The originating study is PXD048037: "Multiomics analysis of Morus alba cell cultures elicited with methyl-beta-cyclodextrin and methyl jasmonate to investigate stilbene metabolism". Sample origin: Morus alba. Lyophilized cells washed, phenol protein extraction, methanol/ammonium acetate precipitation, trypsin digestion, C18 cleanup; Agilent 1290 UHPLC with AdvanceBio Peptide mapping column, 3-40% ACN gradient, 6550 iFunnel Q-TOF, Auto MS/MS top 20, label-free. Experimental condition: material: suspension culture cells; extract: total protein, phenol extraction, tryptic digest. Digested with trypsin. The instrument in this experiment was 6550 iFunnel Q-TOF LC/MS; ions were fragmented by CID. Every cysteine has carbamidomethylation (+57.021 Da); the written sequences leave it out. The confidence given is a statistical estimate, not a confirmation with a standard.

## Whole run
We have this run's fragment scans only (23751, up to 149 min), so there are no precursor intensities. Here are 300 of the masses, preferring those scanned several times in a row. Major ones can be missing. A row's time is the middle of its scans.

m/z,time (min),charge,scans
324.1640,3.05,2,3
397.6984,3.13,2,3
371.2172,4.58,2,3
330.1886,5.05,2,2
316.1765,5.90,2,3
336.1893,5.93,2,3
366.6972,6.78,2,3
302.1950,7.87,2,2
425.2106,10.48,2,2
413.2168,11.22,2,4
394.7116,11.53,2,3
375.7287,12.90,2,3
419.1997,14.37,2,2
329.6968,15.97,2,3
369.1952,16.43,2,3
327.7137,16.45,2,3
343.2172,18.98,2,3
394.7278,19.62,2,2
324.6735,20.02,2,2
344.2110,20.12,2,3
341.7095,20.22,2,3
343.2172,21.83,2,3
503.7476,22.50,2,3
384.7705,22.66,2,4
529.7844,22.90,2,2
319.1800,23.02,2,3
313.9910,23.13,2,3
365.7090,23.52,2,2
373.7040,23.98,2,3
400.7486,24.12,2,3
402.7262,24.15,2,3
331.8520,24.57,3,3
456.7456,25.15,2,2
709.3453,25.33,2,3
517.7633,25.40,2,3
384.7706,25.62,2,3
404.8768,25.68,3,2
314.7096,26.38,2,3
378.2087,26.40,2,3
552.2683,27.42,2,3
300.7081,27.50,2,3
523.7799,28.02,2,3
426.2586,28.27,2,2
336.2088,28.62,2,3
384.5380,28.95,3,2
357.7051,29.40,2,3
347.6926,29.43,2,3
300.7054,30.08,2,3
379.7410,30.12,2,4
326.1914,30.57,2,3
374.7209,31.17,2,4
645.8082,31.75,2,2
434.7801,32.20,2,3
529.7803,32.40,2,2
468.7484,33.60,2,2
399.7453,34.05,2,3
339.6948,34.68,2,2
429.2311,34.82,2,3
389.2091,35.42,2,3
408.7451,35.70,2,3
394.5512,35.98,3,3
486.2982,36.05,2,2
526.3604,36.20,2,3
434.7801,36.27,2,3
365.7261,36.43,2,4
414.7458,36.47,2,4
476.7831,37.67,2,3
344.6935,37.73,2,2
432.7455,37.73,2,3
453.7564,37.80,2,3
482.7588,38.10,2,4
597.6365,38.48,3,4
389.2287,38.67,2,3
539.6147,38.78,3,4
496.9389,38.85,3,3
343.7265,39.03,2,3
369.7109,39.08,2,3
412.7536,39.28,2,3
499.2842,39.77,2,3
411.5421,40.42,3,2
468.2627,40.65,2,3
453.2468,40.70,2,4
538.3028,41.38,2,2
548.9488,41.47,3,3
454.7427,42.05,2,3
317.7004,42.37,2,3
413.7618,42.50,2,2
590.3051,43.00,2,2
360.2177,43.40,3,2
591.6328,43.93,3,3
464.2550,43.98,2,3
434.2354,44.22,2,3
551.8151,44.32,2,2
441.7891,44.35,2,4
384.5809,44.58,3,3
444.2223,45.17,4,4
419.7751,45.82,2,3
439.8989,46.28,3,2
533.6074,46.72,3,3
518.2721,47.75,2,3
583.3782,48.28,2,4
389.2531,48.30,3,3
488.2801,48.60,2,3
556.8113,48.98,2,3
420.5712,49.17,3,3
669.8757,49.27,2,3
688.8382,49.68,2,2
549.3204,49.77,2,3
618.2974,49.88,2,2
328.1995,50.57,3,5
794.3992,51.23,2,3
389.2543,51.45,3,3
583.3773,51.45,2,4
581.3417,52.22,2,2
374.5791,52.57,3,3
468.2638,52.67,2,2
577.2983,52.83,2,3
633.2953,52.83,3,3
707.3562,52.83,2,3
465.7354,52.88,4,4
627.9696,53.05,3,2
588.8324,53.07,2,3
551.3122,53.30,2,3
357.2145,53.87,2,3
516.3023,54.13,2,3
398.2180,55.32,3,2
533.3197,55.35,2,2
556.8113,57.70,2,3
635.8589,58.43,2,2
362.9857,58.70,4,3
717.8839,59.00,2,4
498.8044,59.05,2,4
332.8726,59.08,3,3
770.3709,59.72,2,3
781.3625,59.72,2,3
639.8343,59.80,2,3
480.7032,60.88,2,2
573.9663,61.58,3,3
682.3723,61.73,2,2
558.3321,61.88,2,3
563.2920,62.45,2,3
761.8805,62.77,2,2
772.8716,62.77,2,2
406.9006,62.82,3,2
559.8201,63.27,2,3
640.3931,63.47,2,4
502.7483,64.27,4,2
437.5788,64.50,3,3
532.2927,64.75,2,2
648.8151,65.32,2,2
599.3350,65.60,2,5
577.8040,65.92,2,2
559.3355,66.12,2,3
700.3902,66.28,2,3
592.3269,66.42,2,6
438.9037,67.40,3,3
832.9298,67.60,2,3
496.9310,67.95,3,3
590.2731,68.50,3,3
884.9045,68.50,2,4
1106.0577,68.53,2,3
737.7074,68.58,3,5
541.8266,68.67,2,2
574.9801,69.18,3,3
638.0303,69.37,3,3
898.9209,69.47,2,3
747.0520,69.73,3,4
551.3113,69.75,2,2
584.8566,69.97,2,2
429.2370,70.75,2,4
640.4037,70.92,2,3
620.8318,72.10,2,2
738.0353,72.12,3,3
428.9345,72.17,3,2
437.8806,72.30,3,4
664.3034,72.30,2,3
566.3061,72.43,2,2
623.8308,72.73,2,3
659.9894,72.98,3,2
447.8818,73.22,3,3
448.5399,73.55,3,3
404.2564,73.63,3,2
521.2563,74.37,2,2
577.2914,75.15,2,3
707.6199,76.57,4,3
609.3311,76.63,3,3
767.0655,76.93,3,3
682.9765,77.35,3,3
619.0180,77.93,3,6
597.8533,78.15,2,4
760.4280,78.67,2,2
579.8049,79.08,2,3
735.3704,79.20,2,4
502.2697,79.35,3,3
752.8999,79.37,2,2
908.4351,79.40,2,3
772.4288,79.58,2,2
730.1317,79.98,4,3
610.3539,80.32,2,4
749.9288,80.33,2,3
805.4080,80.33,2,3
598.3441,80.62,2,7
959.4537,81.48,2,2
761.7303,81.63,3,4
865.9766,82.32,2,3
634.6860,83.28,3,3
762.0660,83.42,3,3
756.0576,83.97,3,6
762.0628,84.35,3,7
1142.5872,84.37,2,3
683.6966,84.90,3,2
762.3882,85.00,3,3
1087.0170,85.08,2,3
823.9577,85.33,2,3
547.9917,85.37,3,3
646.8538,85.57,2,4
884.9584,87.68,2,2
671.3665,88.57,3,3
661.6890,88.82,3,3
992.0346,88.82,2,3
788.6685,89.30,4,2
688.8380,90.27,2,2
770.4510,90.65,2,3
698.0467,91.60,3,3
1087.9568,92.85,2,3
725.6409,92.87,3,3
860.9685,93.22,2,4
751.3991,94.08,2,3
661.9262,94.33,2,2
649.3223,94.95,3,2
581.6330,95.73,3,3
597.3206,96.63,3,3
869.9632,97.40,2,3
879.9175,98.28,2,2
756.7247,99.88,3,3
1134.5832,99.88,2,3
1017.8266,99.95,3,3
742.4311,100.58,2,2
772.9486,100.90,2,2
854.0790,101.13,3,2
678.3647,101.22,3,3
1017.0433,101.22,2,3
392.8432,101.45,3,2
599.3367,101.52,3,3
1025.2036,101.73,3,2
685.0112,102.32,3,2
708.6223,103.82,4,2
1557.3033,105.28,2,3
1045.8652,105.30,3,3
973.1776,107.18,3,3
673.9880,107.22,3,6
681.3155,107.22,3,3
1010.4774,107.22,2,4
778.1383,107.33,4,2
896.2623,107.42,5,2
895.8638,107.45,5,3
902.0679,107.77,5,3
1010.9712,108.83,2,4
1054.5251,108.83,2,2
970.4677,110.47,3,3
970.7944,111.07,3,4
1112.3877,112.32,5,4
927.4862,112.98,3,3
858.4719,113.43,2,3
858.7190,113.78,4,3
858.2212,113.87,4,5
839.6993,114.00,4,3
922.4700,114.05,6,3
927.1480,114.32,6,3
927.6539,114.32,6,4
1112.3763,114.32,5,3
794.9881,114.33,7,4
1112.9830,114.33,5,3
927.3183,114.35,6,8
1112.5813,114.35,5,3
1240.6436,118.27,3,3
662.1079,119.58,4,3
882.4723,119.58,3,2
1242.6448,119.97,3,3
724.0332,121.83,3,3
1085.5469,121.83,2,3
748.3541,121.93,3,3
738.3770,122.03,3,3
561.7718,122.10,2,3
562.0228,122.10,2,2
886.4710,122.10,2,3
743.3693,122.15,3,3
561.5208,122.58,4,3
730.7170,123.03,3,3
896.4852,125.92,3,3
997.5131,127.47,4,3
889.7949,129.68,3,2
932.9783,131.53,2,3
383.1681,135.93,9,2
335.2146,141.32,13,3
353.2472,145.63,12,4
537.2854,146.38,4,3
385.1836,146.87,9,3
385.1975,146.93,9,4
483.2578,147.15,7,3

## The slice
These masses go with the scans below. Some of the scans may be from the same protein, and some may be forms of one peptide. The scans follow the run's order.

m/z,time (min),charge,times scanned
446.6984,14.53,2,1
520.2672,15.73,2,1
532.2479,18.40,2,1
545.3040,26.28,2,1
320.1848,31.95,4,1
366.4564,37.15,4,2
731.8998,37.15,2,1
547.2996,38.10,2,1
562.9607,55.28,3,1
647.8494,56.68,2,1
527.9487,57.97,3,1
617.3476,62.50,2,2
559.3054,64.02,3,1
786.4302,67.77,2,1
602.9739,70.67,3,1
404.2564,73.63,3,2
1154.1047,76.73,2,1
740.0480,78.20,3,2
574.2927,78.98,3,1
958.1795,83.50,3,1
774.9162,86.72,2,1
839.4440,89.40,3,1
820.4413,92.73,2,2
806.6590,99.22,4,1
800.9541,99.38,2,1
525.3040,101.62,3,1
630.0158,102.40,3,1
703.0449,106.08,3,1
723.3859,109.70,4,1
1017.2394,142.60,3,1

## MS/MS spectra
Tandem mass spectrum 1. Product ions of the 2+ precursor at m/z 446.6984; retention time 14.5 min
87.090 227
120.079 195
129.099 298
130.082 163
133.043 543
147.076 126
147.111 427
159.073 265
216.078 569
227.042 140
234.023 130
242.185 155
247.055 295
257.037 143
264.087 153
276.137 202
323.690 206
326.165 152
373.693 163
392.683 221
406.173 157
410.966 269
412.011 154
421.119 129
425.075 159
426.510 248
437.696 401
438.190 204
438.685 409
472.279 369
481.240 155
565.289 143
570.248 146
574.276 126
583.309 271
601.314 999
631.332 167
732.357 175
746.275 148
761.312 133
Proposed sequence: CMEPVEK 0.95
Marked peaks:
87.090 227 none
120.079 195 none
129.099 298 none
130.082 163 none
133.043 543 a1
147.076 126 none
147.111 427 y1
159.073 265 none
216.078 569 none
227.042 140 none
234.023 130 none
242.185 155 none
247.055 295 none
257.037 143 none
264.087 153 a2
276.137 202 none
323.690 206 none
326.165 152 none
373.693 163 none
392.683 221 none
406.173 157 none
410.966 269 none
412.011 154 none
421.119 129 b3
425.075 159 none
426.510 248 none
437.696 401 precursor-H2O 2+
438.190 204 precursor-NH3 2+
438.685 409 none
472.279 369 y4
481.240 155 none
565.289 143 none
570.248 146 none
574.276 126 none
583.309 271 y5-H2O
601.314 999 y5
631.332 167 none
732.357 175 y6
746.275 148 b6
761.312 133 none

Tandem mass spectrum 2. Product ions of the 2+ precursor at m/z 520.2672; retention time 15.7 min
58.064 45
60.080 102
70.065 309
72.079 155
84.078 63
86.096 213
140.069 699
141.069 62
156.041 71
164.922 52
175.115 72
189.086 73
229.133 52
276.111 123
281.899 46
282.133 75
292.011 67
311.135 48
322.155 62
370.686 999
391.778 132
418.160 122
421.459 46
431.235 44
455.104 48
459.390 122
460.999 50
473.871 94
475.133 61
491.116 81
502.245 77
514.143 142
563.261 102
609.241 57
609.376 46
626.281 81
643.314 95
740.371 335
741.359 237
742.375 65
Proposed sequence: EGIPPDQQR 0.80
Marked peaks:
58.064 45 none
60.080 102 none
70.065 309 imm P
72.079 155 none
84.078 63 none
86.096 213 imm L/I
140.069 699 none
141.069 62 none
156.041 71 none
164.922 52 none
175.115 72 none
189.086 73 none
229.133 52 none
276.111 123 none
281.899 46 none
282.133 75 none
292.011 67 none
311.135 48 none
322.155 62 none
370.686 999 y6 2+
391.778 132 none
418.160 122 none
421.459 46 none
431.235 44 y3
455.104 48 none
459.390 122 none
460.999 50 none
473.871 94 none
475.133 61 none
491.116 81 none
502.245 77 none
514.143 142 none
563.261 102 none
609.241 57 none
609.376 46 none
626.281 81 y5-NH3
643.314 95 y5
740.371 335 y6
741.359 237 none
742.375 65 none

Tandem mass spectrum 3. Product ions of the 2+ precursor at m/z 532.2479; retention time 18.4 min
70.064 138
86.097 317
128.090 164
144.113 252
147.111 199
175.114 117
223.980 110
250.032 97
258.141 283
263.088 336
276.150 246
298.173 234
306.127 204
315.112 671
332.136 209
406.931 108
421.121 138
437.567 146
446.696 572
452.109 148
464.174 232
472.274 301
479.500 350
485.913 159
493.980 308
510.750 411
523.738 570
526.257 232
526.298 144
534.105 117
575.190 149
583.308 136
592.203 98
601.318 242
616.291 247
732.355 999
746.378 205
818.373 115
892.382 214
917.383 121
Relative to scan 1, the neutral mass is about 171.10 Da heavier. Recurring here: scan 1's y1, y4, y5 and y6. Moved by the same mass: that scan's b6 to 917.383 (b7 here).
Proposed sequence: K[+43.0058]CMEPVEK 0.85 or [+43.0058]-KCMEPVEK 0.05
Too few site-determining ions to place the modification firmly.
Marked peaks, taking the likeliest candidate:
70.064 138 imm P
86.097 317 none
128.090 164 none
144.113 252 a1
147.111 199 y1
175.114 117 none
223.980 110 none
250.032 97 none
258.141 283 y2-H2O
263.088 336 none
276.150 246 y2
298.173 234 none
306.127 204 none
315.112 671 b2-NH3
332.136 209 b2
406.931 108 none
421.121 138 internal CME
437.567 146 none
446.696 572 y7 2+
452.109 148 none
464.174 232 none
472.274 301 y4
479.500 350 none
485.913 159 none
493.980 308 none
510.750 411 none
523.738 570 precursor-NH3 2+
526.257 232 none
526.298 144 none
534.105 117 none
575.190 149 b4-NH3
583.308 136 y5-H2O
592.203 98 none
601.318 242 y5
616.291 247 none
732.355 999 y6
746.378 205 none
818.373 115 none
892.382 214 y7
917.383 121 b7

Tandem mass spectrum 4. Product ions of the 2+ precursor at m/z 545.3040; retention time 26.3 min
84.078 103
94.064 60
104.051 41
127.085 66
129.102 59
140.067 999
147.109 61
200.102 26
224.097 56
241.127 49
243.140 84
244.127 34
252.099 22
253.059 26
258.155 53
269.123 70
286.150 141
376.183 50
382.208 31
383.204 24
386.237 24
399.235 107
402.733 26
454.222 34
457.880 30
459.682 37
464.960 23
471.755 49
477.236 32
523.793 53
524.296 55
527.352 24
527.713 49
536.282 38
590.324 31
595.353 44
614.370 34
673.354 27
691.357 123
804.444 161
Proposed sequence: NK[+43.0058]ITITNDK 0.75 or [+43.0058]-NKITITNDK 0.10
Too few site-determining ions to place the modification firmly.
Marked peaks, taking the likeliest candidate:
84.078 103 none
94.064 60 none
104.051 41 none
127.085 66 none
129.102 59 y1-H2O
140.067 999 none
147.109 61 none
200.102 26 none
224.097 56 none
241.127 49 none
243.140 84 none
244.127 34 y2-H2O
252.099 22 none
253.059 26 none
258.155 53 a2
269.123 70 b2-NH3
286.150 141 b2
376.183 50 y3
382.208 31 b3-NH3
383.204 24 none
386.237 24 internal K[+43.0058]IT
399.235 107 b3
402.733 26 y7 2+
454.222 34 none
457.880 30 none
459.682 37 none
464.960 23 none
471.755 49 none
477.236 32 y4
523.793 53 none
524.296 55 none
527.352 24 none
527.713 49 none
536.282 38 none
590.324 31 y5
595.353 44 b5-H2O
614.370 34 none
673.354 27 y6-H2O
691.357 123 y6
804.444 161 y7

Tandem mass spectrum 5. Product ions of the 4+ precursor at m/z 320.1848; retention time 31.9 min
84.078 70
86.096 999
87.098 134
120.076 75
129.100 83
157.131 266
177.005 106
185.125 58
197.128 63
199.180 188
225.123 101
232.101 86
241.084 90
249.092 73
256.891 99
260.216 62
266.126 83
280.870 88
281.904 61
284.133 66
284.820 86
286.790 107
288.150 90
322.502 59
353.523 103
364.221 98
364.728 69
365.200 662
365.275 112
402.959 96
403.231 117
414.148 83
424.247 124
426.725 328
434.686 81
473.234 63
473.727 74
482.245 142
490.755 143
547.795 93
Proposed sequence: unassigned

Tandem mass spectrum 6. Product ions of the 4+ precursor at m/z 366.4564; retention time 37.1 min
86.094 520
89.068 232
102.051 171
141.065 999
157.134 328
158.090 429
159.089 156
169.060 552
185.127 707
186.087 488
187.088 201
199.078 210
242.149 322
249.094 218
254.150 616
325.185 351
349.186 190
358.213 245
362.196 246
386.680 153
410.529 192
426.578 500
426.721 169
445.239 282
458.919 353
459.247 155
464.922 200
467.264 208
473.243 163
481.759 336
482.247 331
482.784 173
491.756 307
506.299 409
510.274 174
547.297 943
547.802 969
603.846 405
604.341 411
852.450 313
Proposed sequence: ANALIQHEWRPK 0.90
Marked peaks:
86.094 520 imm L/I
89.068 232 none
102.051 171 none
141.065 999 none
157.134 328 none
158.090 429 a2
159.089 156 imm W
169.060 552 b2-NH3
185.127 707 none
186.087 488 b2
187.088 201 none
199.078 210 none
242.149 322 none
249.094 218 none
254.150 616 none
325.185 351 none
349.186 190 y5-H2O 2+
358.213 245 none
362.196 246 precursor-NH3 4+
386.680 153 none
410.529 192 none
426.578 500 y10 3+
426.721 169 y6 2+
445.239 282 none
458.919 353 none
459.247 155 none
464.922 200 none
467.264 208 none
473.243 163 none
481.759 336 y7-H2O 2+
482.247 331 y7-NH3 2+
482.784 173 none
491.756 307 none
506.299 409 none
510.274 174 none
547.297 943 y8 2+
547.802 969 y8 2+ iso1
603.846 405 y9 2+
604.341 411 none
852.450 313 y6

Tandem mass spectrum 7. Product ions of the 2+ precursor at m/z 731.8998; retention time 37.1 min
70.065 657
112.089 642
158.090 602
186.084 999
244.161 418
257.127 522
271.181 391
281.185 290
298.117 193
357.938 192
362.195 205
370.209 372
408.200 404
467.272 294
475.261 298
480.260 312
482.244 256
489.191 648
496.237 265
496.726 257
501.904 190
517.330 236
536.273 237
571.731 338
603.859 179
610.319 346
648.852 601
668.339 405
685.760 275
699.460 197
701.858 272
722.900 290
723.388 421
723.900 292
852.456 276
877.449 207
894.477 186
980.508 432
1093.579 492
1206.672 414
Proposed sequence: ANALIQHEWRPK 0.99
Marked peaks:
70.065 657 imm P
112.089 642 none
158.090 602 a2
186.084 999 b2
244.161 418 none
257.127 522 b3
271.181 391 none
281.185 290 none
298.117 193 none
357.938 192 none
362.195 205 none
370.209 372 b4
408.200 404 none
467.272 294 none
475.261 298 none
480.260 312 none
482.244 256 y7-NH3 2+
489.191 648 none
496.237 265 none
496.726 257 none
501.904 190 none
517.330 236 none
536.273 237 none
571.731 338 none
603.859 179 none
610.319 346 b10 2+
648.852 601 none
668.339 405 none
685.760 275 none
699.460 197 none
701.858 272 none
722.900 290 precursor-H2O 2+
723.388 421 precursor-NH3 2+
723.900 292 none
852.456 276 y6
877.449 207 b8
894.477 186 none
980.508 432 y7
1093.579 492 y8
1206.672 414 y9

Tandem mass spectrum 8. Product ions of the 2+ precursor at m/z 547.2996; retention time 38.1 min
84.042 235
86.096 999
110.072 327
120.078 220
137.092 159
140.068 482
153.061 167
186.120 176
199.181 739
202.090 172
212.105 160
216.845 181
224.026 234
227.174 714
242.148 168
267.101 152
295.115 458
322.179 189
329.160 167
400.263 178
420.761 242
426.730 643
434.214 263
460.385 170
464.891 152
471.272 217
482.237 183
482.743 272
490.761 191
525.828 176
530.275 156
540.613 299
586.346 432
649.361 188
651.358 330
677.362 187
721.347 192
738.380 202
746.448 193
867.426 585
Proposed sequence: IQHEWRPK 0.90
Marked peaks:
84.042 235 none
86.096 999 imm L/I
110.072 327 imm H
120.078 220 none
137.092 159 none
140.068 482 none
153.061 167 none
186.120 176 none
199.181 739 none
202.090 172 none
212.105 160 none
216.845 181 none
224.026 234 none
227.174 714 none
242.148 168 b2
267.101 152 none
295.115 458 none
322.179 189 none
329.160 167 none
400.263 178 y3
420.761 242 none
426.730 643 y6 2+
434.214 263 none
460.385 170 none
464.891 152 none
471.272 217 none
482.237 183 y7-NH3 2+
482.743 272 none
490.761 191 y7 2+
525.828 176 none
530.275 156 none
540.613 299 none
586.346 432 y4
649.361 188 none
651.358 330 none
677.362 187 none
721.347 192 none
738.380 202 none
746.448 193 none
867.426 585 none

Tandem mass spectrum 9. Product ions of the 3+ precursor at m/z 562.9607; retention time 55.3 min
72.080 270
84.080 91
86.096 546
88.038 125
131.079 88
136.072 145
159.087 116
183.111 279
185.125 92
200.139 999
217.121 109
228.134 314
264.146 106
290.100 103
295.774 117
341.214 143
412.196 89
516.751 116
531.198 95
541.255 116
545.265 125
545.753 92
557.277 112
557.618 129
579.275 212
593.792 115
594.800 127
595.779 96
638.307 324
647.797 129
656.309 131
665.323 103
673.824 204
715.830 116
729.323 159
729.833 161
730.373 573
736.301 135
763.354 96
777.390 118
Proposed sequence: NILASVGADADEDRIK 0.90
Marked peaks:
72.080 270 imm V
84.080 91 imm K-NH3
86.096 546 imm L/I
88.038 125 imm D
131.079 88 none
136.072 145 none
159.087 116 none
183.111 279 none
185.125 92 none
200.139 999 a2
217.121 109 none
228.134 314 b2
264.146 106 none
290.100 103 none
295.774 117 none
341.214 143 b3
412.196 89 none
516.751 116 y9 2+
531.198 95 none
541.255 116 none
545.265 125 y10 2+
545.753 92 none
557.277 112 precursor-NH3 3+
557.618 129 none
579.275 212 none
593.792 115 none
594.800 127 y11 2+
595.779 96 none
638.307 324 y12 2+
647.797 129 none
656.309 131 none
665.323 103 y13-NH3 2+
673.824 204 y13 2+
715.830 116 none
729.323 159 none
729.833 161 none
730.373 573 y14 2+
736.301 135 none
763.354 96 none
777.390 118 none

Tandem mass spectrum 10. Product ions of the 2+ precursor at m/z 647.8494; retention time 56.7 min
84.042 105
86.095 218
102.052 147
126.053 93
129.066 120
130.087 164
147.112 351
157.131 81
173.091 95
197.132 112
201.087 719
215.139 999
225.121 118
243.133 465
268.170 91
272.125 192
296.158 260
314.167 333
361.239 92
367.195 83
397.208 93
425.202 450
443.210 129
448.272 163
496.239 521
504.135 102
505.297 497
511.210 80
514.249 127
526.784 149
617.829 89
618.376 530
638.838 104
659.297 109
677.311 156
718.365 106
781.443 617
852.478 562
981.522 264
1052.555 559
Proposed sequence: EIAEAYLGSTIK 0.99
Marked peaks:
84.042 105 none
86.095 218 imm L/I
102.052 147 none
126.053 93 none
129.066 120 none
130.087 164 y1-NH3
147.112 351 y1
157.131 81 none
173.091 95 internal AE-CO
197.132 112 none
201.087 719 internal AE
215.139 999 a2
225.121 118 b2-H2O
243.133 465 b2
268.170 91 none
272.125 192 internal AEA
296.158 260 b3-H2O
314.167 333 b3
361.239 92 y3
367.195 83 none
397.208 93 none
425.202 450 b4-H2O
443.210 129 b4
448.272 163 y4
496.239 521 b5-H2O
504.135 102 none
505.297 497 y5
511.210 80 none
514.249 127 b5
526.784 149 y10 2+
617.829 89 none
618.376 530 y6
638.838 104 precursor-H2O 2+
659.297 109 b6-H2O
677.311 156 b6
718.365 106 none
781.443 617 y7
852.478 562 y8
981.522 264 y9
1052.555 559 y10

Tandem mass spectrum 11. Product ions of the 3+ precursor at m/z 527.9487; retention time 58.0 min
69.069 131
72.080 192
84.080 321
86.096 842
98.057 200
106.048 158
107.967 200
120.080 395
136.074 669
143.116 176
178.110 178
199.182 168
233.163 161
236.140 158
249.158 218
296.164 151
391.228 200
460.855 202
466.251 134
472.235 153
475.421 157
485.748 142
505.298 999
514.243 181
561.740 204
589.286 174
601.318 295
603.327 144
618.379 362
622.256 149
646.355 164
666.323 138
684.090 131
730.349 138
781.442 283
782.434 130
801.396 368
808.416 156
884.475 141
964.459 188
Against scan 10, the neutral mass is about 287.14 Da heavier. Shared peaks include scan 10's y5, y6 and y7. Moved by the same mass: scan 10's b3 to 601.318 (b5 here), b4 to 730.349 (b6 here), b5 to 801.396 (b7 here), b6 to 964.459 (b8 here).
Proposed sequence: MREIAEAYLGSTIK 0.90
Marked peaks:
69.069 131 none
72.080 192 none
84.080 321 imm K-NH3
86.096 842 imm L/I
98.057 200 none
106.048 158 none
107.967 200 none
120.080 395 none
136.074 669 imm Y
143.116 176 none
178.110 178 none
199.182 168 none
233.163 161 none
236.140 158 none
249.158 218 none
296.164 151 none
391.228 200 y7 2+
460.855 202 none
466.251 134 none
472.235 153 none
475.421 157 none
485.748 142 none
505.298 999 y5
514.243 181 none
561.740 204 none
589.286 174 none
601.318 295 b5
603.327 144 none
618.379 362 y6
622.256 149 none
646.355 164 none
666.323 138 none
684.090 131 none
730.349 138 b6
781.442 283 y7
782.434 130 none
801.396 368 b7
808.416 156 none
884.475 141 none
964.459 188 b8

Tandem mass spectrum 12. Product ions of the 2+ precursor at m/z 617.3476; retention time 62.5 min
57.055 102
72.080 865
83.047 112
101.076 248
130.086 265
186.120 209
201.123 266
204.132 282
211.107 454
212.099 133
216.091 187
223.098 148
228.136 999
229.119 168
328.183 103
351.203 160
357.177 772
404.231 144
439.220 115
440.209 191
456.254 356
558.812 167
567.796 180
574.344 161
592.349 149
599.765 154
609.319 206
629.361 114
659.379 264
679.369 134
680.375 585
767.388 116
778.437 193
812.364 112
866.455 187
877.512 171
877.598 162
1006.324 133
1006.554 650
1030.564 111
Proposed sequence: VQEVVSQIFGK 0.99
Marked peaks:
57.055 102 none
72.080 865 imm V
83.047 112 none
101.076 248 none
130.086 265 y1-NH3
186.120 209 none
201.123 266 internal EV-CO
204.132 282 y2
211.107 454 b2-NH3
212.099 133 none
216.091 187 none
223.098 148 none
228.136 999 b2
229.119 168 internal EV
328.183 103 none
351.203 160 y3
357.177 772 b3
404.231 144 none
439.220 115 b4-NH3
440.209 191 none
456.254 356 b4
558.812 167 y10-H2O 2+
567.796 180 none
574.344 161 none
592.349 149 y5
599.765 154 none
609.319 206 none
629.361 114 none
659.379 264 none
679.369 134 y6
680.375 585 none
767.388 116 none
778.437 193 y7
812.364 112 none
866.455 187 b8-NH3
877.512 171 y8
877.598 162 none
1006.324 133 none
1006.554 650 y9
1030.564 111 b9

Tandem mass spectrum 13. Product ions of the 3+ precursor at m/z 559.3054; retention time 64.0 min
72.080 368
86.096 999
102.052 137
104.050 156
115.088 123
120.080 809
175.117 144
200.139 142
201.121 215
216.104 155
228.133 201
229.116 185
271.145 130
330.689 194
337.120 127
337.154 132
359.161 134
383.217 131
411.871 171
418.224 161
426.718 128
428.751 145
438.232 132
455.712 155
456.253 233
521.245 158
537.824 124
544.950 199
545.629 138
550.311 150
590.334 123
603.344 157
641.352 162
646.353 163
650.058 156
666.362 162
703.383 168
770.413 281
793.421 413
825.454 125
Proposed sequence: VQEVVSQIFGKSPSK[+43.0058] 0.30 or VQEVVSQIFGK[+43.0058]SPSK 0.10
Too few site-determining ions to place the modification firmly.
Marked peaks, taking the likeliest candidate:
72.080 368 imm V
86.096 999 imm L/I
102.052 137 none
104.050 156 none
115.088 123 none
120.080 809 imm F
175.117 144 none
200.139 142 a2
201.121 215 none
216.104 155 none
228.133 201 b2
229.116 185 none
271.145 130 none
330.689 194 none
337.120 127 none
337.154 132 none
359.161 134 none
383.217 131 none
411.871 171 none
418.224 161 none
426.718 128 none
428.751 145 none
438.232 132 b4-H2O
455.712 155 none
456.253 233 b4
521.245 158 none
537.824 124 none
544.950 199 none
545.629 138 none
550.311 150 none
590.334 123 none
603.344 157 none
641.352 162 none
646.353 163 y6
650.058 156 none
666.362 162 none
703.383 168 none
770.413 281 b7
793.421 413 y7
825.454 125 none

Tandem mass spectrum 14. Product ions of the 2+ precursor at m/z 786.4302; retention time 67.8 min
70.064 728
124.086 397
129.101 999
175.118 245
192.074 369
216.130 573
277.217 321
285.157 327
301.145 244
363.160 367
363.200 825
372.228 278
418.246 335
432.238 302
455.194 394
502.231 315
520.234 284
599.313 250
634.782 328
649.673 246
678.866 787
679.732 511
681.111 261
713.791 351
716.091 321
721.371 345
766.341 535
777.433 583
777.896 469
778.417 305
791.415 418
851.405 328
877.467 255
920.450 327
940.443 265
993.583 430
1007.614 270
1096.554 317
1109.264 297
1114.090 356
Proposed sequence: SKFESLVNHLIER 0.90
Marked peaks:
70.064 728 none
124.086 397 none
129.101 999 none
175.118 245 y1
192.074 369 none
216.130 573 b2
277.217 321 none
285.157 327 none
301.145 244 none
363.160 367 none
363.200 825 b3
372.228 278 none
418.246 335 none
432.238 302 y7-NH3 2+
455.194 394 none
502.231 315 none
520.234 284 none
599.313 250 none
634.782 328 none
649.673 246 none
678.866 787 y11 2+
679.732 511 none
681.111 261 none
713.791 351 none
716.091 321 none
721.371 345 none
766.341 535 none
777.433 583 precursor-H2O 2+
777.896 469 none
778.417 305 none
791.415 418 b7
851.405 328 none
877.467 255 none
920.450 327 none
940.443 265 none
993.583 430 y8
1007.614 270 none
1096.554 317 none
1109.264 297 none
1114.090 356 none

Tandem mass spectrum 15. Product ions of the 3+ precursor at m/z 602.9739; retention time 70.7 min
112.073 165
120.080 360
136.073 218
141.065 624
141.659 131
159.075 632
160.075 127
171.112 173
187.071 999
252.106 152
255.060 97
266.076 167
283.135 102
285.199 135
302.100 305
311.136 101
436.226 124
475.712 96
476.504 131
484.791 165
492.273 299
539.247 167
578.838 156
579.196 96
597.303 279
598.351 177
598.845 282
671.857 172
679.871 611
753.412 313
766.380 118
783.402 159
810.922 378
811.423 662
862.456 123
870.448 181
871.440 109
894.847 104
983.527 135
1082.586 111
Proposed sequence: GEDFYLVLSHNQLSGK 0.99
Marked peaks:
112.073 165 none
120.080 360 imm F
136.073 218 imm Y
141.065 624 none
141.659 131 none
159.075 632 a2
160.075 127 none
171.112 173 none
187.071 999 b2
252.106 152 none
255.060 97 none
266.076 167 none
283.135 102 none
285.199 135 none
302.100 305 b3
311.136 101 internal FY
436.226 124 none
475.712 96 none
476.504 131 none
484.791 165 none
492.273 299 y9 2+
539.247 167 internal DFYL
578.838 156 none
579.196 96 none
597.303 279 precursor-NH3 3+
598.351 177 y11 2+
598.845 282 none
671.857 172 none
679.871 611 y12 2+
753.412 313 y13 2+
766.380 118 y7-NH3
783.402 159 y7
810.922 378 y14 2+
811.423 662 y14 2+ iso1
862.456 123 none
870.448 181 y8
871.440 109 none
894.847 104 none
983.527 135 y9
1082.586 111 y10

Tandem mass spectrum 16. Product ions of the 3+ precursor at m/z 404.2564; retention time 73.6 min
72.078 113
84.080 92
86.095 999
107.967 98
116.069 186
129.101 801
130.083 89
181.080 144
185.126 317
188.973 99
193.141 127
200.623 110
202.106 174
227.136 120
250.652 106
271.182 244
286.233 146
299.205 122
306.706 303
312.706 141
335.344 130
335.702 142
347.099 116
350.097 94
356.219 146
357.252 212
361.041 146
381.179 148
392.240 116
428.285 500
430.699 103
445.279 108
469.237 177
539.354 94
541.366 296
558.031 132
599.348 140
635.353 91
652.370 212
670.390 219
Proposed sequence: SAK[+43.0058]VGLALALKP 0.25 or [+43.0058]-SAKVGLALALKP 0.10
Too few site-determining ions to place the modification firmly.
Marked peaks, taking the likeliest candidate:
72.078 113 imm V
84.080 92 imm K-NH3
86.095 999 imm L/I
107.967 98 none
116.069 186 y1
129.101 801 none
130.083 89 none
181.080 144 none
185.126 317 internal LA
188.973 99 none
193.141 127 none
200.623 110 none
202.106 174 none
227.136 120 y2-NH3
250.652 106 none
271.182 244 none
286.233 146 none
299.205 122 none
306.706 303 y6 2+
312.706 141 none
335.344 130 none
335.702 142 b7 2+
347.099 116 none
350.097 94 none
356.219 146 none
357.252 212 y3
361.041 146 none
381.179 148 none
392.240 116 b8 2+
428.285 500 y4
430.699 103 none
445.279 108 none
469.237 177 b5-NH3
539.354 94 none
541.366 296 y5
558.031 132 none
599.348 140 b6
635.353 91 none
652.370 212 b7-H2O
670.390 219 b7

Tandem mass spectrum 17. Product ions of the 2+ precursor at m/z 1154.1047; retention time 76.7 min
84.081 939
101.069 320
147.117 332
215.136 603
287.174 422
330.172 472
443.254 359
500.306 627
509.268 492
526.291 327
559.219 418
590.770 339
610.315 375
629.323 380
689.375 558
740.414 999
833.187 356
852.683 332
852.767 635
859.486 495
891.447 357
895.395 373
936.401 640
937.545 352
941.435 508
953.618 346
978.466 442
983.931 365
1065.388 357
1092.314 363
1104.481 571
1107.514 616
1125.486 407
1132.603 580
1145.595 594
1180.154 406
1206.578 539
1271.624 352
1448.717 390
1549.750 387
Proposed sequence: TLTGK[+43.0058]TITLEVESSDTIDNVK 0.40
Marked peaks:
84.081 939 imm K-NH3
101.069 320 none
147.117 332 none
215.136 603 b2
287.174 422 none
330.172 472 none
443.254 359 none
500.306 627 none
509.268 492 none
526.291 327 b5-H2O
559.219 418 none
590.770 339 none
610.315 375 none
629.323 380 none
689.375 558 y6
740.414 999 b7-H2O
833.187 356 none
852.683 332 none
852.767 635 none
859.486 495 b8
891.447 357 y8
895.395 373 none
936.401 640 none
937.545 352 none
941.435 508 none
953.618 346 none
978.466 442 y9
983.931 365 none
1065.388 357 none
1092.314 363 none
1104.481 571 none
1107.514 616 y10
1125.486 407 none
1132.603 580 none
1145.595 594 precursor-NH3 2+
1180.154 406 none
1206.578 539 y11
1271.624 352 none
1448.717 390 y13
1549.750 387 y14

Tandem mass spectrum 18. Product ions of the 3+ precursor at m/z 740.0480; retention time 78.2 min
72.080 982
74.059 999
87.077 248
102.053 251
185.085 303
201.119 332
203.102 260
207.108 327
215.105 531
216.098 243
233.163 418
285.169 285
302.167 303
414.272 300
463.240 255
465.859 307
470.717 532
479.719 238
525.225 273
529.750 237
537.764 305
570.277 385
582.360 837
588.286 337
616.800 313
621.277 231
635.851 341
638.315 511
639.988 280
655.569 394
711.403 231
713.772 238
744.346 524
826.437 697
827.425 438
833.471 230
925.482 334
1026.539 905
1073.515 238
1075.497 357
Proposed sequence: VDTNSNLFTTVTVDEPAPGLK 0.90
Marked peaks:
72.080 982 imm V
74.059 999 y1 2+
87.077 248 none
102.053 251 none
185.085 303 none
201.119 332 none
203.102 260 internal TT
207.108 327 none
215.105 531 b2
216.098 243 internal TN
233.163 418 none
285.169 285 none
302.167 303 none
414.272 300 y4
463.240 255 none
465.859 307 none
470.717 532 none
479.719 238 none
525.225 273 none
529.750 237 none
537.764 305 none
570.277 385 none
582.360 837 y6
588.286 337 none
616.800 313 none
621.277 231 none
635.851 341 none
638.315 511 none
639.988 280 none
655.569 394 none
711.403 231 y7
713.772 238 none
744.346 524 b7
826.437 697 y8
827.425 438 none
833.471 230 none
925.482 334 y9
1026.539 905 y10
1073.515 238 none
1075.497 357 b10-H2O

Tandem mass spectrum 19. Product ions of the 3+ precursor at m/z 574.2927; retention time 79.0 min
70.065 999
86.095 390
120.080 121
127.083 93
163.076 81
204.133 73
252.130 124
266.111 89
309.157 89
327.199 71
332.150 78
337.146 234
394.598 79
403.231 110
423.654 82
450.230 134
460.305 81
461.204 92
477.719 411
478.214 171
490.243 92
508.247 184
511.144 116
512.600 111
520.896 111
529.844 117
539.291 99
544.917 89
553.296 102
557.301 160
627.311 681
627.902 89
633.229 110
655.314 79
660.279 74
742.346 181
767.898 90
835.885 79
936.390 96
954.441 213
Proposed sequence: NK[+43.0058]LTGPIPDSFGEFR 0.25 or [+43.0058]-NKLTGPIPDSFGEFR 0.10
Too few site-determining ions to place the modification firmly.
Marked peaks, taking the likeliest candidate:
70.065 999 imm P
86.095 390 imm L/I
120.080 121 imm F
127.083 93 none
163.076 81 none
204.133 73 none
252.130 124 none
266.111 89 none
309.157 89 none
327.199 71 none
332.150 78 none
337.146 234 none
394.598 79 none
403.231 110 none
423.654 82 none
450.230 134 none
460.305 81 none
461.204 92 none
477.719 411 y8 2+
478.214 171 none
490.243 92 y4-H2O
508.247 184 y4
511.144 116 none
512.600 111 none
520.896 111 none
529.844 117 none
539.291 99 b5-H2O
544.917 89 none
553.296 102 none
557.301 160 b5
627.311 681 b12-NH3 2+
627.902 89 none
633.229 110 none
655.314 79 y5
660.279 74 none
742.346 181 y6
767.898 90 none
835.885 79 none
936.390 96 none
954.441 213 none

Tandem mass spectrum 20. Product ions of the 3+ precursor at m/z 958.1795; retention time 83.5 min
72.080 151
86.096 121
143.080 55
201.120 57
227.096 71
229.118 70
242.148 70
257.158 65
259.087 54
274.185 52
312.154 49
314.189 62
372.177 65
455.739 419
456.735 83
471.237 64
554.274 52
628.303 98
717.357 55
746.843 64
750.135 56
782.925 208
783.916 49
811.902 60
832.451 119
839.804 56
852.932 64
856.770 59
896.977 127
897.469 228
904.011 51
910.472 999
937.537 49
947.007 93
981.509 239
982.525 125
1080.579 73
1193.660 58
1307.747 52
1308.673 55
Proposed sequence: AAVAWEAGKPLVIEEVEVAPPQANEVR 0.90
Marked peaks:
72.080 151 imm V
86.096 121 imm L/I
143.080 55 b2
201.120 57 none
227.096 71 none
229.118 70 internal EV
242.148 70 b3
257.158 65 y2-NH3
259.087 54 none
274.185 52 y2
312.154 49 none
314.189 62 none
372.177 65 none
455.739 419 y8 2+
456.735 83 none
471.237 64 none
554.274 52 none
628.303 98 b6
717.357 55 none
746.843 64 none
750.135 56 none
782.925 208 b15 2+
783.916 49 none
811.902 60 none
832.451 119 b16 2+
839.804 56 none
852.932 64 none
856.770 59 none
896.977 127 b17 2+
897.469 228 none
904.011 51 none
910.472 999 y8
937.537 49 none
947.007 93 none
981.509 239 b10
982.525 125 none
1080.579 73 y10
1193.660 58 b12
1307.747 52 none
1308.673 55 y12

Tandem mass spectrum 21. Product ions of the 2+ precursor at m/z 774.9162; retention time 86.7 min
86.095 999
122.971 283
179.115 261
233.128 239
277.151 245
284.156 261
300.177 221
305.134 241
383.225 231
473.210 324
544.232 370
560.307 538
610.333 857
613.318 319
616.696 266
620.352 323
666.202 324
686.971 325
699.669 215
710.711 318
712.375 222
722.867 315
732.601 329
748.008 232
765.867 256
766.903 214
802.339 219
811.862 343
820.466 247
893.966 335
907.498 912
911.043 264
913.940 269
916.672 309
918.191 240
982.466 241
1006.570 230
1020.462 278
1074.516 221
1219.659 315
Proposed sequence: no reliable match

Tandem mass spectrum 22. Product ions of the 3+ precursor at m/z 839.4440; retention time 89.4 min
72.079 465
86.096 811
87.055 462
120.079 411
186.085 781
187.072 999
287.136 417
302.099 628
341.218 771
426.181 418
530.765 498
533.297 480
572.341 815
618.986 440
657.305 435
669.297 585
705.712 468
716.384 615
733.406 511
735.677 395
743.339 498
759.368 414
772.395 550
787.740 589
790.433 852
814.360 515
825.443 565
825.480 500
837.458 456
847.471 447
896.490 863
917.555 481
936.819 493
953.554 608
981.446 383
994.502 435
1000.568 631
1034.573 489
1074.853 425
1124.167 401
Proposed sequence: GEDFYLVLSHNQLSGK[+43.0058]IPASLGK 0.30 or GEDFYLVLSHNQLSGKIPASLGK[+43.0058] 0.05
Too few site-determining ions to place the modification firmly.
Marked peaks, taking the likeliest candidate:
72.079 465 none
86.096 811 imm L/I
87.055 462 imm N
120.079 411 imm F
186.085 781 none
187.072 999 b2
287.136 417 none
302.099 628 b3
341.218 771 none
426.181 418 none
530.765 498 none
533.297 480 none
572.341 815 y6
618.986 440 none
657.305 435 none
669.297 585 none
705.712 468 none
716.384 615 none
733.406 511 none
735.677 395 none
743.339 498 none
759.368 414 none
772.395 550 none
787.740 589 none
790.433 852 y15 2+
814.360 515 none
825.443 565 none
825.480 500 none
837.458 456 none
847.471 447 none
896.490 863 none
917.555 481 none
936.819 493 none
953.554 608 none
981.446 383 none
994.502 435 none
1000.568 631 none
1034.573 489 none
1074.853 425 none
1124.167 401 none

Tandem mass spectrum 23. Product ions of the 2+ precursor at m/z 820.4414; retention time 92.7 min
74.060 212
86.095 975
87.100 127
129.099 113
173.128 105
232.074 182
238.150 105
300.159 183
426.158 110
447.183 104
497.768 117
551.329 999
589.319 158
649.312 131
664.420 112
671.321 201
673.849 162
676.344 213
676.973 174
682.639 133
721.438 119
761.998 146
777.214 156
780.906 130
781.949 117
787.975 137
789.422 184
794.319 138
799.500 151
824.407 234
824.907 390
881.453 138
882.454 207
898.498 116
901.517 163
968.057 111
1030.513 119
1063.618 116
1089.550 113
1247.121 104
Proposed sequence: unidentified

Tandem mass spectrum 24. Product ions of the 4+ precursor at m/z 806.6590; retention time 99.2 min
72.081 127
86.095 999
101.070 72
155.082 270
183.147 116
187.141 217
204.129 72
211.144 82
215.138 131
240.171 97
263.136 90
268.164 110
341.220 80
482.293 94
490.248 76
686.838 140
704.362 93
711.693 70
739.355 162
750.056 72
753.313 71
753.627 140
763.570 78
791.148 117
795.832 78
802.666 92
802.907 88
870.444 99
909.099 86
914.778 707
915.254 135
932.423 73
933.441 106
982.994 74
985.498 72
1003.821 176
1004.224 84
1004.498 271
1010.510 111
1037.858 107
Proposed sequence: LTGPIPDSFGEFRGEDFYLVLSHNQLSGK 0.60
Marked peaks:
72.081 127 imm V
86.095 999 imm L/I
101.070 72 imm Q
155.082 270 internal GP
183.147 116 internal PI-CO
187.141 217 a2
204.129 72 none
211.144 82 internal PI
215.138 131 b2
240.171 97 none
263.136 90 none
268.164 110 internal GPI
341.220 80 none
482.293 94 b5
490.248 76 none
686.838 140 none
704.362 93 none
711.693 70 none
739.355 162 none
750.056 72 none
753.313 71 none
753.627 140 none
763.570 78 none
791.148 117 none
795.832 78 none
802.666 92 none
802.907 88 none
870.444 99 y8
909.099 86 none
914.778 707 y24 3+
915.254 135 none
932.423 73 none
933.441 106 b17 2+
982.994 74 none
985.498 72 b10
1003.821 176 y27 3+
1004.224 84 none
1004.498 271 none
1010.510 111 none
1037.858 107 none

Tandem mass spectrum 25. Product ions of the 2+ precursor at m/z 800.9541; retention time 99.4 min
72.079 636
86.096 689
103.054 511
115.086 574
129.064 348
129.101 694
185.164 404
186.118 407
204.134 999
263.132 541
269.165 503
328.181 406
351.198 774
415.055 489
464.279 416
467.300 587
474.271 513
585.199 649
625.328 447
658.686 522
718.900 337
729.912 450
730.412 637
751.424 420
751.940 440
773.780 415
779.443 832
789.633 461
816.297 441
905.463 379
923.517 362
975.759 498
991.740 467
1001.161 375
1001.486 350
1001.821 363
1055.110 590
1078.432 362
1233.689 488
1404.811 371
Proposed sequence: VPK[+43.0058]VQEVVSQIFGK 0.80 or [+43.0058]-VPKVQEVVSQIFGK 0.10
Too few site-determining ions to place the modification firmly.
Marked peaks, taking the likeliest candidate:
72.079 636 imm V
86.096 689 imm L/I
103.054 511 none
115.086 574 none
129.064 348 none
129.101 694 none
185.164 404 none
186.118 407 none
204.134 999 y2
263.132 541 none
269.165 503 none
328.181 406 none
351.198 774 y3
415.055 489 none
464.279 416 none
467.300 587 b4
474.271 513 none
585.199 649 none
625.328 447 internal PK[+43.0058]VQE
658.686 522 none
718.900 337 b13-H2O 2+
729.912 450 none
730.412 637 none
751.424 420 y13 2+
751.940 440 none
773.780 415 none
779.443 832 none
789.633 461 none
816.297 441 none
905.463 379 none
923.517 362 none
975.759 498 none
991.740 467 none
1001.161 375 none
1001.486 350 none
1001.821 363 none
1055.110 590 none
1078.432 362 none
1233.689 488 y11
1404.811 371 none

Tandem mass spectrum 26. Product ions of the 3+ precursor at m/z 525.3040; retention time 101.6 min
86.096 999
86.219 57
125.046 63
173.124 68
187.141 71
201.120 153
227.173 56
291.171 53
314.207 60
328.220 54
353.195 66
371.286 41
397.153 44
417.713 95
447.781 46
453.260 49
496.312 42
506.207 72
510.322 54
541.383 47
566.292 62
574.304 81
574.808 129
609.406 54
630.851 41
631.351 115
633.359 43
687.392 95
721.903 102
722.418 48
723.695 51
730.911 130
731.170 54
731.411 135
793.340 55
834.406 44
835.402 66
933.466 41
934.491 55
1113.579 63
Proposed sequence: ISILTIVSATFHGSK 0.99
Marked peaks:
86.096 999 imm L/I
86.219 57 none
125.046 63 none
173.124 68 none
187.141 71 none
201.120 153 b2
227.173 56 internal IL
291.171 53 y3
314.207 60 b3
328.220 54 internal ILT
353.195 66 none
371.286 41 none
397.153 44 none
417.713 95 y8 2+
447.781 46 none
453.260 49 none
496.312 42 none
506.207 72 none
510.322 54 b5-H2O
541.383 47 none
566.292 62 none
574.304 81 y11 2+
574.808 129 none
609.406 54 none
630.851 41 y12 2+
631.351 115 none
633.359 43 b12-H2O 2+
687.392 95 y13 2+
721.903 102 y14-H2O 2+
722.418 48 none
723.695 51 none
730.911 130 y14 2+
731.170 54 none
731.411 135 y14 2+ iso1
793.340 55 none
834.406 44 y8
835.402 66 none
933.466 41 y9
934.491 55 none
1113.579 63 none

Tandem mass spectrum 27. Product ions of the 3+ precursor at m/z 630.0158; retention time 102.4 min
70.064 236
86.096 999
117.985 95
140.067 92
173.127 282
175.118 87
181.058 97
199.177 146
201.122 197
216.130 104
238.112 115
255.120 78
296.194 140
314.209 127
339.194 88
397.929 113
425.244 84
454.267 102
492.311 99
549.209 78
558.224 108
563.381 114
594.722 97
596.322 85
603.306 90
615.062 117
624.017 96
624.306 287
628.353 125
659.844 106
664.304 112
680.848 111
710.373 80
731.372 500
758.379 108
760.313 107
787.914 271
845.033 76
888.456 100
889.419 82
Proposed sequence: ISILTIVSATFHGSK[+43.0058]DR 0.30
Marked peaks:
70.064 236 none
86.096 999 imm L/I
117.985 95 none
140.067 92 none
173.127 282 a2
175.118 87 y1
181.058 97 none
199.177 146 none
201.122 197 b2
216.130 104 none
238.112 115 none
255.120 78 none
296.194 140 b3-H2O
314.209 127 b3
339.194 88 none
397.929 113 none
425.244 84 none
454.267 102 none
492.311 99 none
549.209 78 none
558.224 108 none
563.381 114 none
594.722 97 none
596.322 85 none
603.306 90 none
615.062 117 none
624.017 96 none
624.306 287 y11 2+
628.353 125 none
659.844 106 none
664.304 112 none
680.848 111 y12 2+
710.373 80 none
731.372 500 y13 2+
758.379 108 none
760.313 107 none
787.914 271 y14 2+
845.033 76 none
888.456 100 none
889.419 82 y7

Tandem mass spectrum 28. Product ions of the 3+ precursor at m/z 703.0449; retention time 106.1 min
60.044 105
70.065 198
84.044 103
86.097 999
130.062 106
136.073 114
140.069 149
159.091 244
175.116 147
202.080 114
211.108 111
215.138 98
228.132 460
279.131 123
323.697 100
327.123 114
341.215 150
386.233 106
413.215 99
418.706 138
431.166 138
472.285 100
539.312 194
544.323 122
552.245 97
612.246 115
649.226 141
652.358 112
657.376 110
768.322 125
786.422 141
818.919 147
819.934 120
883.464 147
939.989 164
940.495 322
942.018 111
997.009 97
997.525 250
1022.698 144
Proposed sequence: IDLEWVHVLSEGWASPIR 0.90
Marked peaks:
60.044 105 imm S
70.065 198 imm P
84.044 103 imm E-H2O
86.097 999 imm L/I
130.062 106 none
136.073 114 none
140.069 149 none
159.091 244 imm W
175.116 147 y1
202.080 114 none
211.108 111 b2-H2O
215.138 98 none
228.132 460 y4-NH3 2+
279.131 123 none
323.697 100 none
327.123 114 none
341.215 150 none
386.233 106 none
413.215 99 none
418.706 138 none
431.166 138 none
472.285 100 y4
539.312 194 none
544.323 122 none
552.245 97 none
612.246 115 none
649.226 141 none
652.358 112 none
657.376 110 none
768.322 125 none
786.422 141 y7
818.919 147 y14 2+
819.934 120 none
883.464 147 y15 2+
939.989 164 y16 2+
940.495 322 y16 2+ iso1
942.018 111 none
997.009 97 none
997.525 250 y17 2+
1022.698 144 none

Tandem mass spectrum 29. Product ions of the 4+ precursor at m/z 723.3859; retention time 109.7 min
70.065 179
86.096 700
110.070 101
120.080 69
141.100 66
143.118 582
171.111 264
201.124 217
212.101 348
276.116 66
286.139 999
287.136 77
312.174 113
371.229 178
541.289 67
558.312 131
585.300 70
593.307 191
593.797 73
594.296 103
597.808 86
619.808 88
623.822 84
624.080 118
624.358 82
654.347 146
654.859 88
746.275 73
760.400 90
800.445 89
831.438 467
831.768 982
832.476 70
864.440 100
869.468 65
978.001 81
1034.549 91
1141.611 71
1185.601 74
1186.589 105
Proposed sequence: GLDIPNVDLIIHYELPNSSEIFVHR 0.90
Marked peaks:
70.065 179 imm P
86.096 700 imm L/I
110.070 101 imm H
120.080 69 imm F
141.100 66 none
143.118 582 a2
171.111 264 b2
201.124 217 none
212.101 348 internal PN
276.116 66 none
286.139 999 b3
287.136 77 none
312.174 113 y2
371.229 178 none
541.289 67 y4-NH3
558.312 131 y4
585.300 70 none
593.307 191 y10 2+
593.797 73 none
594.296 103 none
597.808 86 none
619.808 88 none
623.822 84 none
624.080 118 none
624.358 82 none
654.347 146 none
654.859 88 none
746.275 73 none
760.400 90 none
800.445 89 y6
831.438 467 y21 3+
831.768 982 y21 3+ iso1
832.476 70 none
864.440 100 y14 2+
869.468 65 y7-H2O
978.001 81 none
1034.549 91 none
1141.611 71 none
1185.601 74 y10
1186.589 105 none

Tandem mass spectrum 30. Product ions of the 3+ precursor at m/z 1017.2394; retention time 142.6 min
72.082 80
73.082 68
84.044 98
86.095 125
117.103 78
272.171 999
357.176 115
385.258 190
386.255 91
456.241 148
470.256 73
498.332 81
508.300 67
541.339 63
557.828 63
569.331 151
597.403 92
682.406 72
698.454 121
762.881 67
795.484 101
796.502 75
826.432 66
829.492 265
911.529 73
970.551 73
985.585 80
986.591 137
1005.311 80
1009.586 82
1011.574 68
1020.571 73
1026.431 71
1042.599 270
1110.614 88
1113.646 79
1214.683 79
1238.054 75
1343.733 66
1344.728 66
Proposed sequence: VQDLLLLDVTPLSQGLETAGGVMTVLIPR via the M+1 peak 0.90
Marked peaks:
72.082 80 imm V
73.082 68 none
84.044 98 imm E-H2O
86.095 125 imm L/I
117.103 78 none
272.171 999 y2
357.176 115 internal QDL
385.258 190 y3
386.255 91 none
456.241 148 b4
470.256 73 internal QDLL
498.332 81 y4
508.300 67 none
541.339 63 none
557.828 63 none
569.331 151 b5
597.403 92 y5
682.406 72 b6
698.454 121 y6
762.881 67 none
795.484 101 b7
796.502 75 none
826.432 66 none
829.492 265 y7
911.529 73 y8-NH3
970.551 73 none
985.585 80 y9
986.591 137 y9 iso1
1005.311 80 none
1009.586 82 b9
1011.574 68 y20-H2O 2+
1020.571 73 y20 2+
1026.431 71 none
1042.599 270 y10
1110.614 88 b10
1113.646 79 y11
1214.683 79 y12
1238.054 75 none
1343.733 66 y13
1344.728 66 y13 iso1

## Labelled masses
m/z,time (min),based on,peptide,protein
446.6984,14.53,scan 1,CMEPVEK,Heat shock 70 kDa protein 4 (W9R5Z5)
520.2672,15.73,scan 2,EGIPPDQQR (uncertain),"Ubiquitin-40S ribosomal protein S27a (W9SLL1), if the peptide is right"
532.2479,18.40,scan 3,K[+43.0058]CMEPVEK (site uncertain),Heat shock 70 kDa protein 4 (W9R5Z5)
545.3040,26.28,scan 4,NK[+43.0058]ITITNDK (site uncertain),Heat shock 70 kDa protein 4 (W9R5Z5)
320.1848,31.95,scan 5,unknown,-
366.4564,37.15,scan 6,ANALIQHEWRPK,Mitochondrial outer membrane protein porin of 34 kDa (W9QZM5)
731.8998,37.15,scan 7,ANALIQHEWRPK,Mitochondrial outer membrane protein porin of 34 kDa (W9QZM5)
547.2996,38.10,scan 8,IQHEWRPK,Mitochondrial outer membrane protein porin of 34 kDa (W9QZM5)
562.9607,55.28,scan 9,NILASVGADADEDRIK,60S acidic ribosomal protein P2-4 (W9QSW8)
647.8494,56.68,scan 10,EIAEAYLGSTIK,Heat shock 70 kDa protein 4 (W9R5Z5)
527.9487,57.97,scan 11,MREIAEAYLGSTIK,Heat shock 70 kDa protein 4 (W9R5Z5)
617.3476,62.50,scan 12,VQEVVSQIFGK,"Heat shock 70 kDa protein, mitochondrial (W9SKK5)"
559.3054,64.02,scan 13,VQEVVSQIFGKSPSK[+43.0058] (only a guess),"Heat shock 70 kDa protein, mitochondrial (W9SKK5), if the peptide is right"
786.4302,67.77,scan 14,SKFESLVNHLIER,"Heat shock 70 kDa protein, mitochondrial (W9SKK5)"
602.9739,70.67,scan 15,GEDFYLVLSHNQLSGK,Polygalacturonase inhibitor (W9SID6)
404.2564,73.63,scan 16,SAK[+43.0058]VGLALALKP (only a guess),"Mitochondrial outer membrane protein porin of 34 kDa (W9QZM5), if the peptide is right"
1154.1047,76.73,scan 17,TLTGK[+43.0058]TITLEVESSDTIDNVK (only a guess),"Ubiquitin-40S ribosomal protein S27a (W9SLL1), if the peptide is right"
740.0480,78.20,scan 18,VDTNSNLFTTVTVDEPAPGLK,Mitochondrial outer membrane protein porin of 34 kDa (W9QZM5)
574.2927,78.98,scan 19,NK[+43.0058]LTGPIPDSFGEFR (only a guess),"Polygalacturonase inhibitor (W9SID6), if the peptide is right"
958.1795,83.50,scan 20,AAVAWEAGKPLVIEEVEVAPPQANEVR,Alcohol dehydrogenase 1 (W9SL73)
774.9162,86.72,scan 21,unknown,-
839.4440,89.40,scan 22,GEDFYLVLSHNQLSGK[+43.0058]IPASLGK (only a guess),"Polygalacturonase inhibitor (W9SID6), if the peptide is right"
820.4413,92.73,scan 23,unknown,-
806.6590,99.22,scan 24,LTGPIPDSFGEFRGEDFYLVLSHNQLSGK (uncertain),"Polygalacturonase inhibitor (W9SID6), if the peptide is right"
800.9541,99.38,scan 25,VPK[+43.0058]VQEVVSQIFGK (site uncertain),"Heat shock 70 kDa protein, mitochondrial (W9SKK5)"
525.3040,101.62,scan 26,ISILTIVSATFHGSK,DA protein (A0A6C0TJ96)
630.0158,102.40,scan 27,ISILTIVSATFHGSK[+43.0058]DR (only a guess),"DA protein (A0A6C0TJ96), if the peptide is right"
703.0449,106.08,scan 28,IDLEWVHVLSEGWASPIR,sulfate adenylyltransferase (W9RXT4)
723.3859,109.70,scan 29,GLDIPNVDLIIHYELPNSSEIFVHR,DEAD-box ATP-dependent RNA helicase 53 (W9T057)
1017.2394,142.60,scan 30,VQDLLLLDVTPLSQGLETAGGVMTVLIPR via the M+1 peak,a variant or close relative of Heat shock 70 kDa protein 4 (W9R5Z5)

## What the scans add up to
- Scans 1, 3, 4, 10, 11 and 30: 6 peptides of Heat shock 70 kDa protein 4 (L484_026327, W9R5Z5, Morus notabilis) or of its close relatives.
- Scans 6, 7, 8 and 18: 3 peptides of Mitochondrial outer membrane protein porin of 34 kDa (L484_001516, W9QZM5, Morus notabilis). These scans cover residues 71-91 and 237-248 of its 276 residues. Scan 16 may belong here too.
- Scans 12, 14 and 25: 3 peptides of Heat shock 70 kDa protein, mitochondrial (L484_014800, W9SKK5, Morus notabilis). These scans cover residues 341-353 and 384-397 of its 669 residues. Scan 13 may belong here too.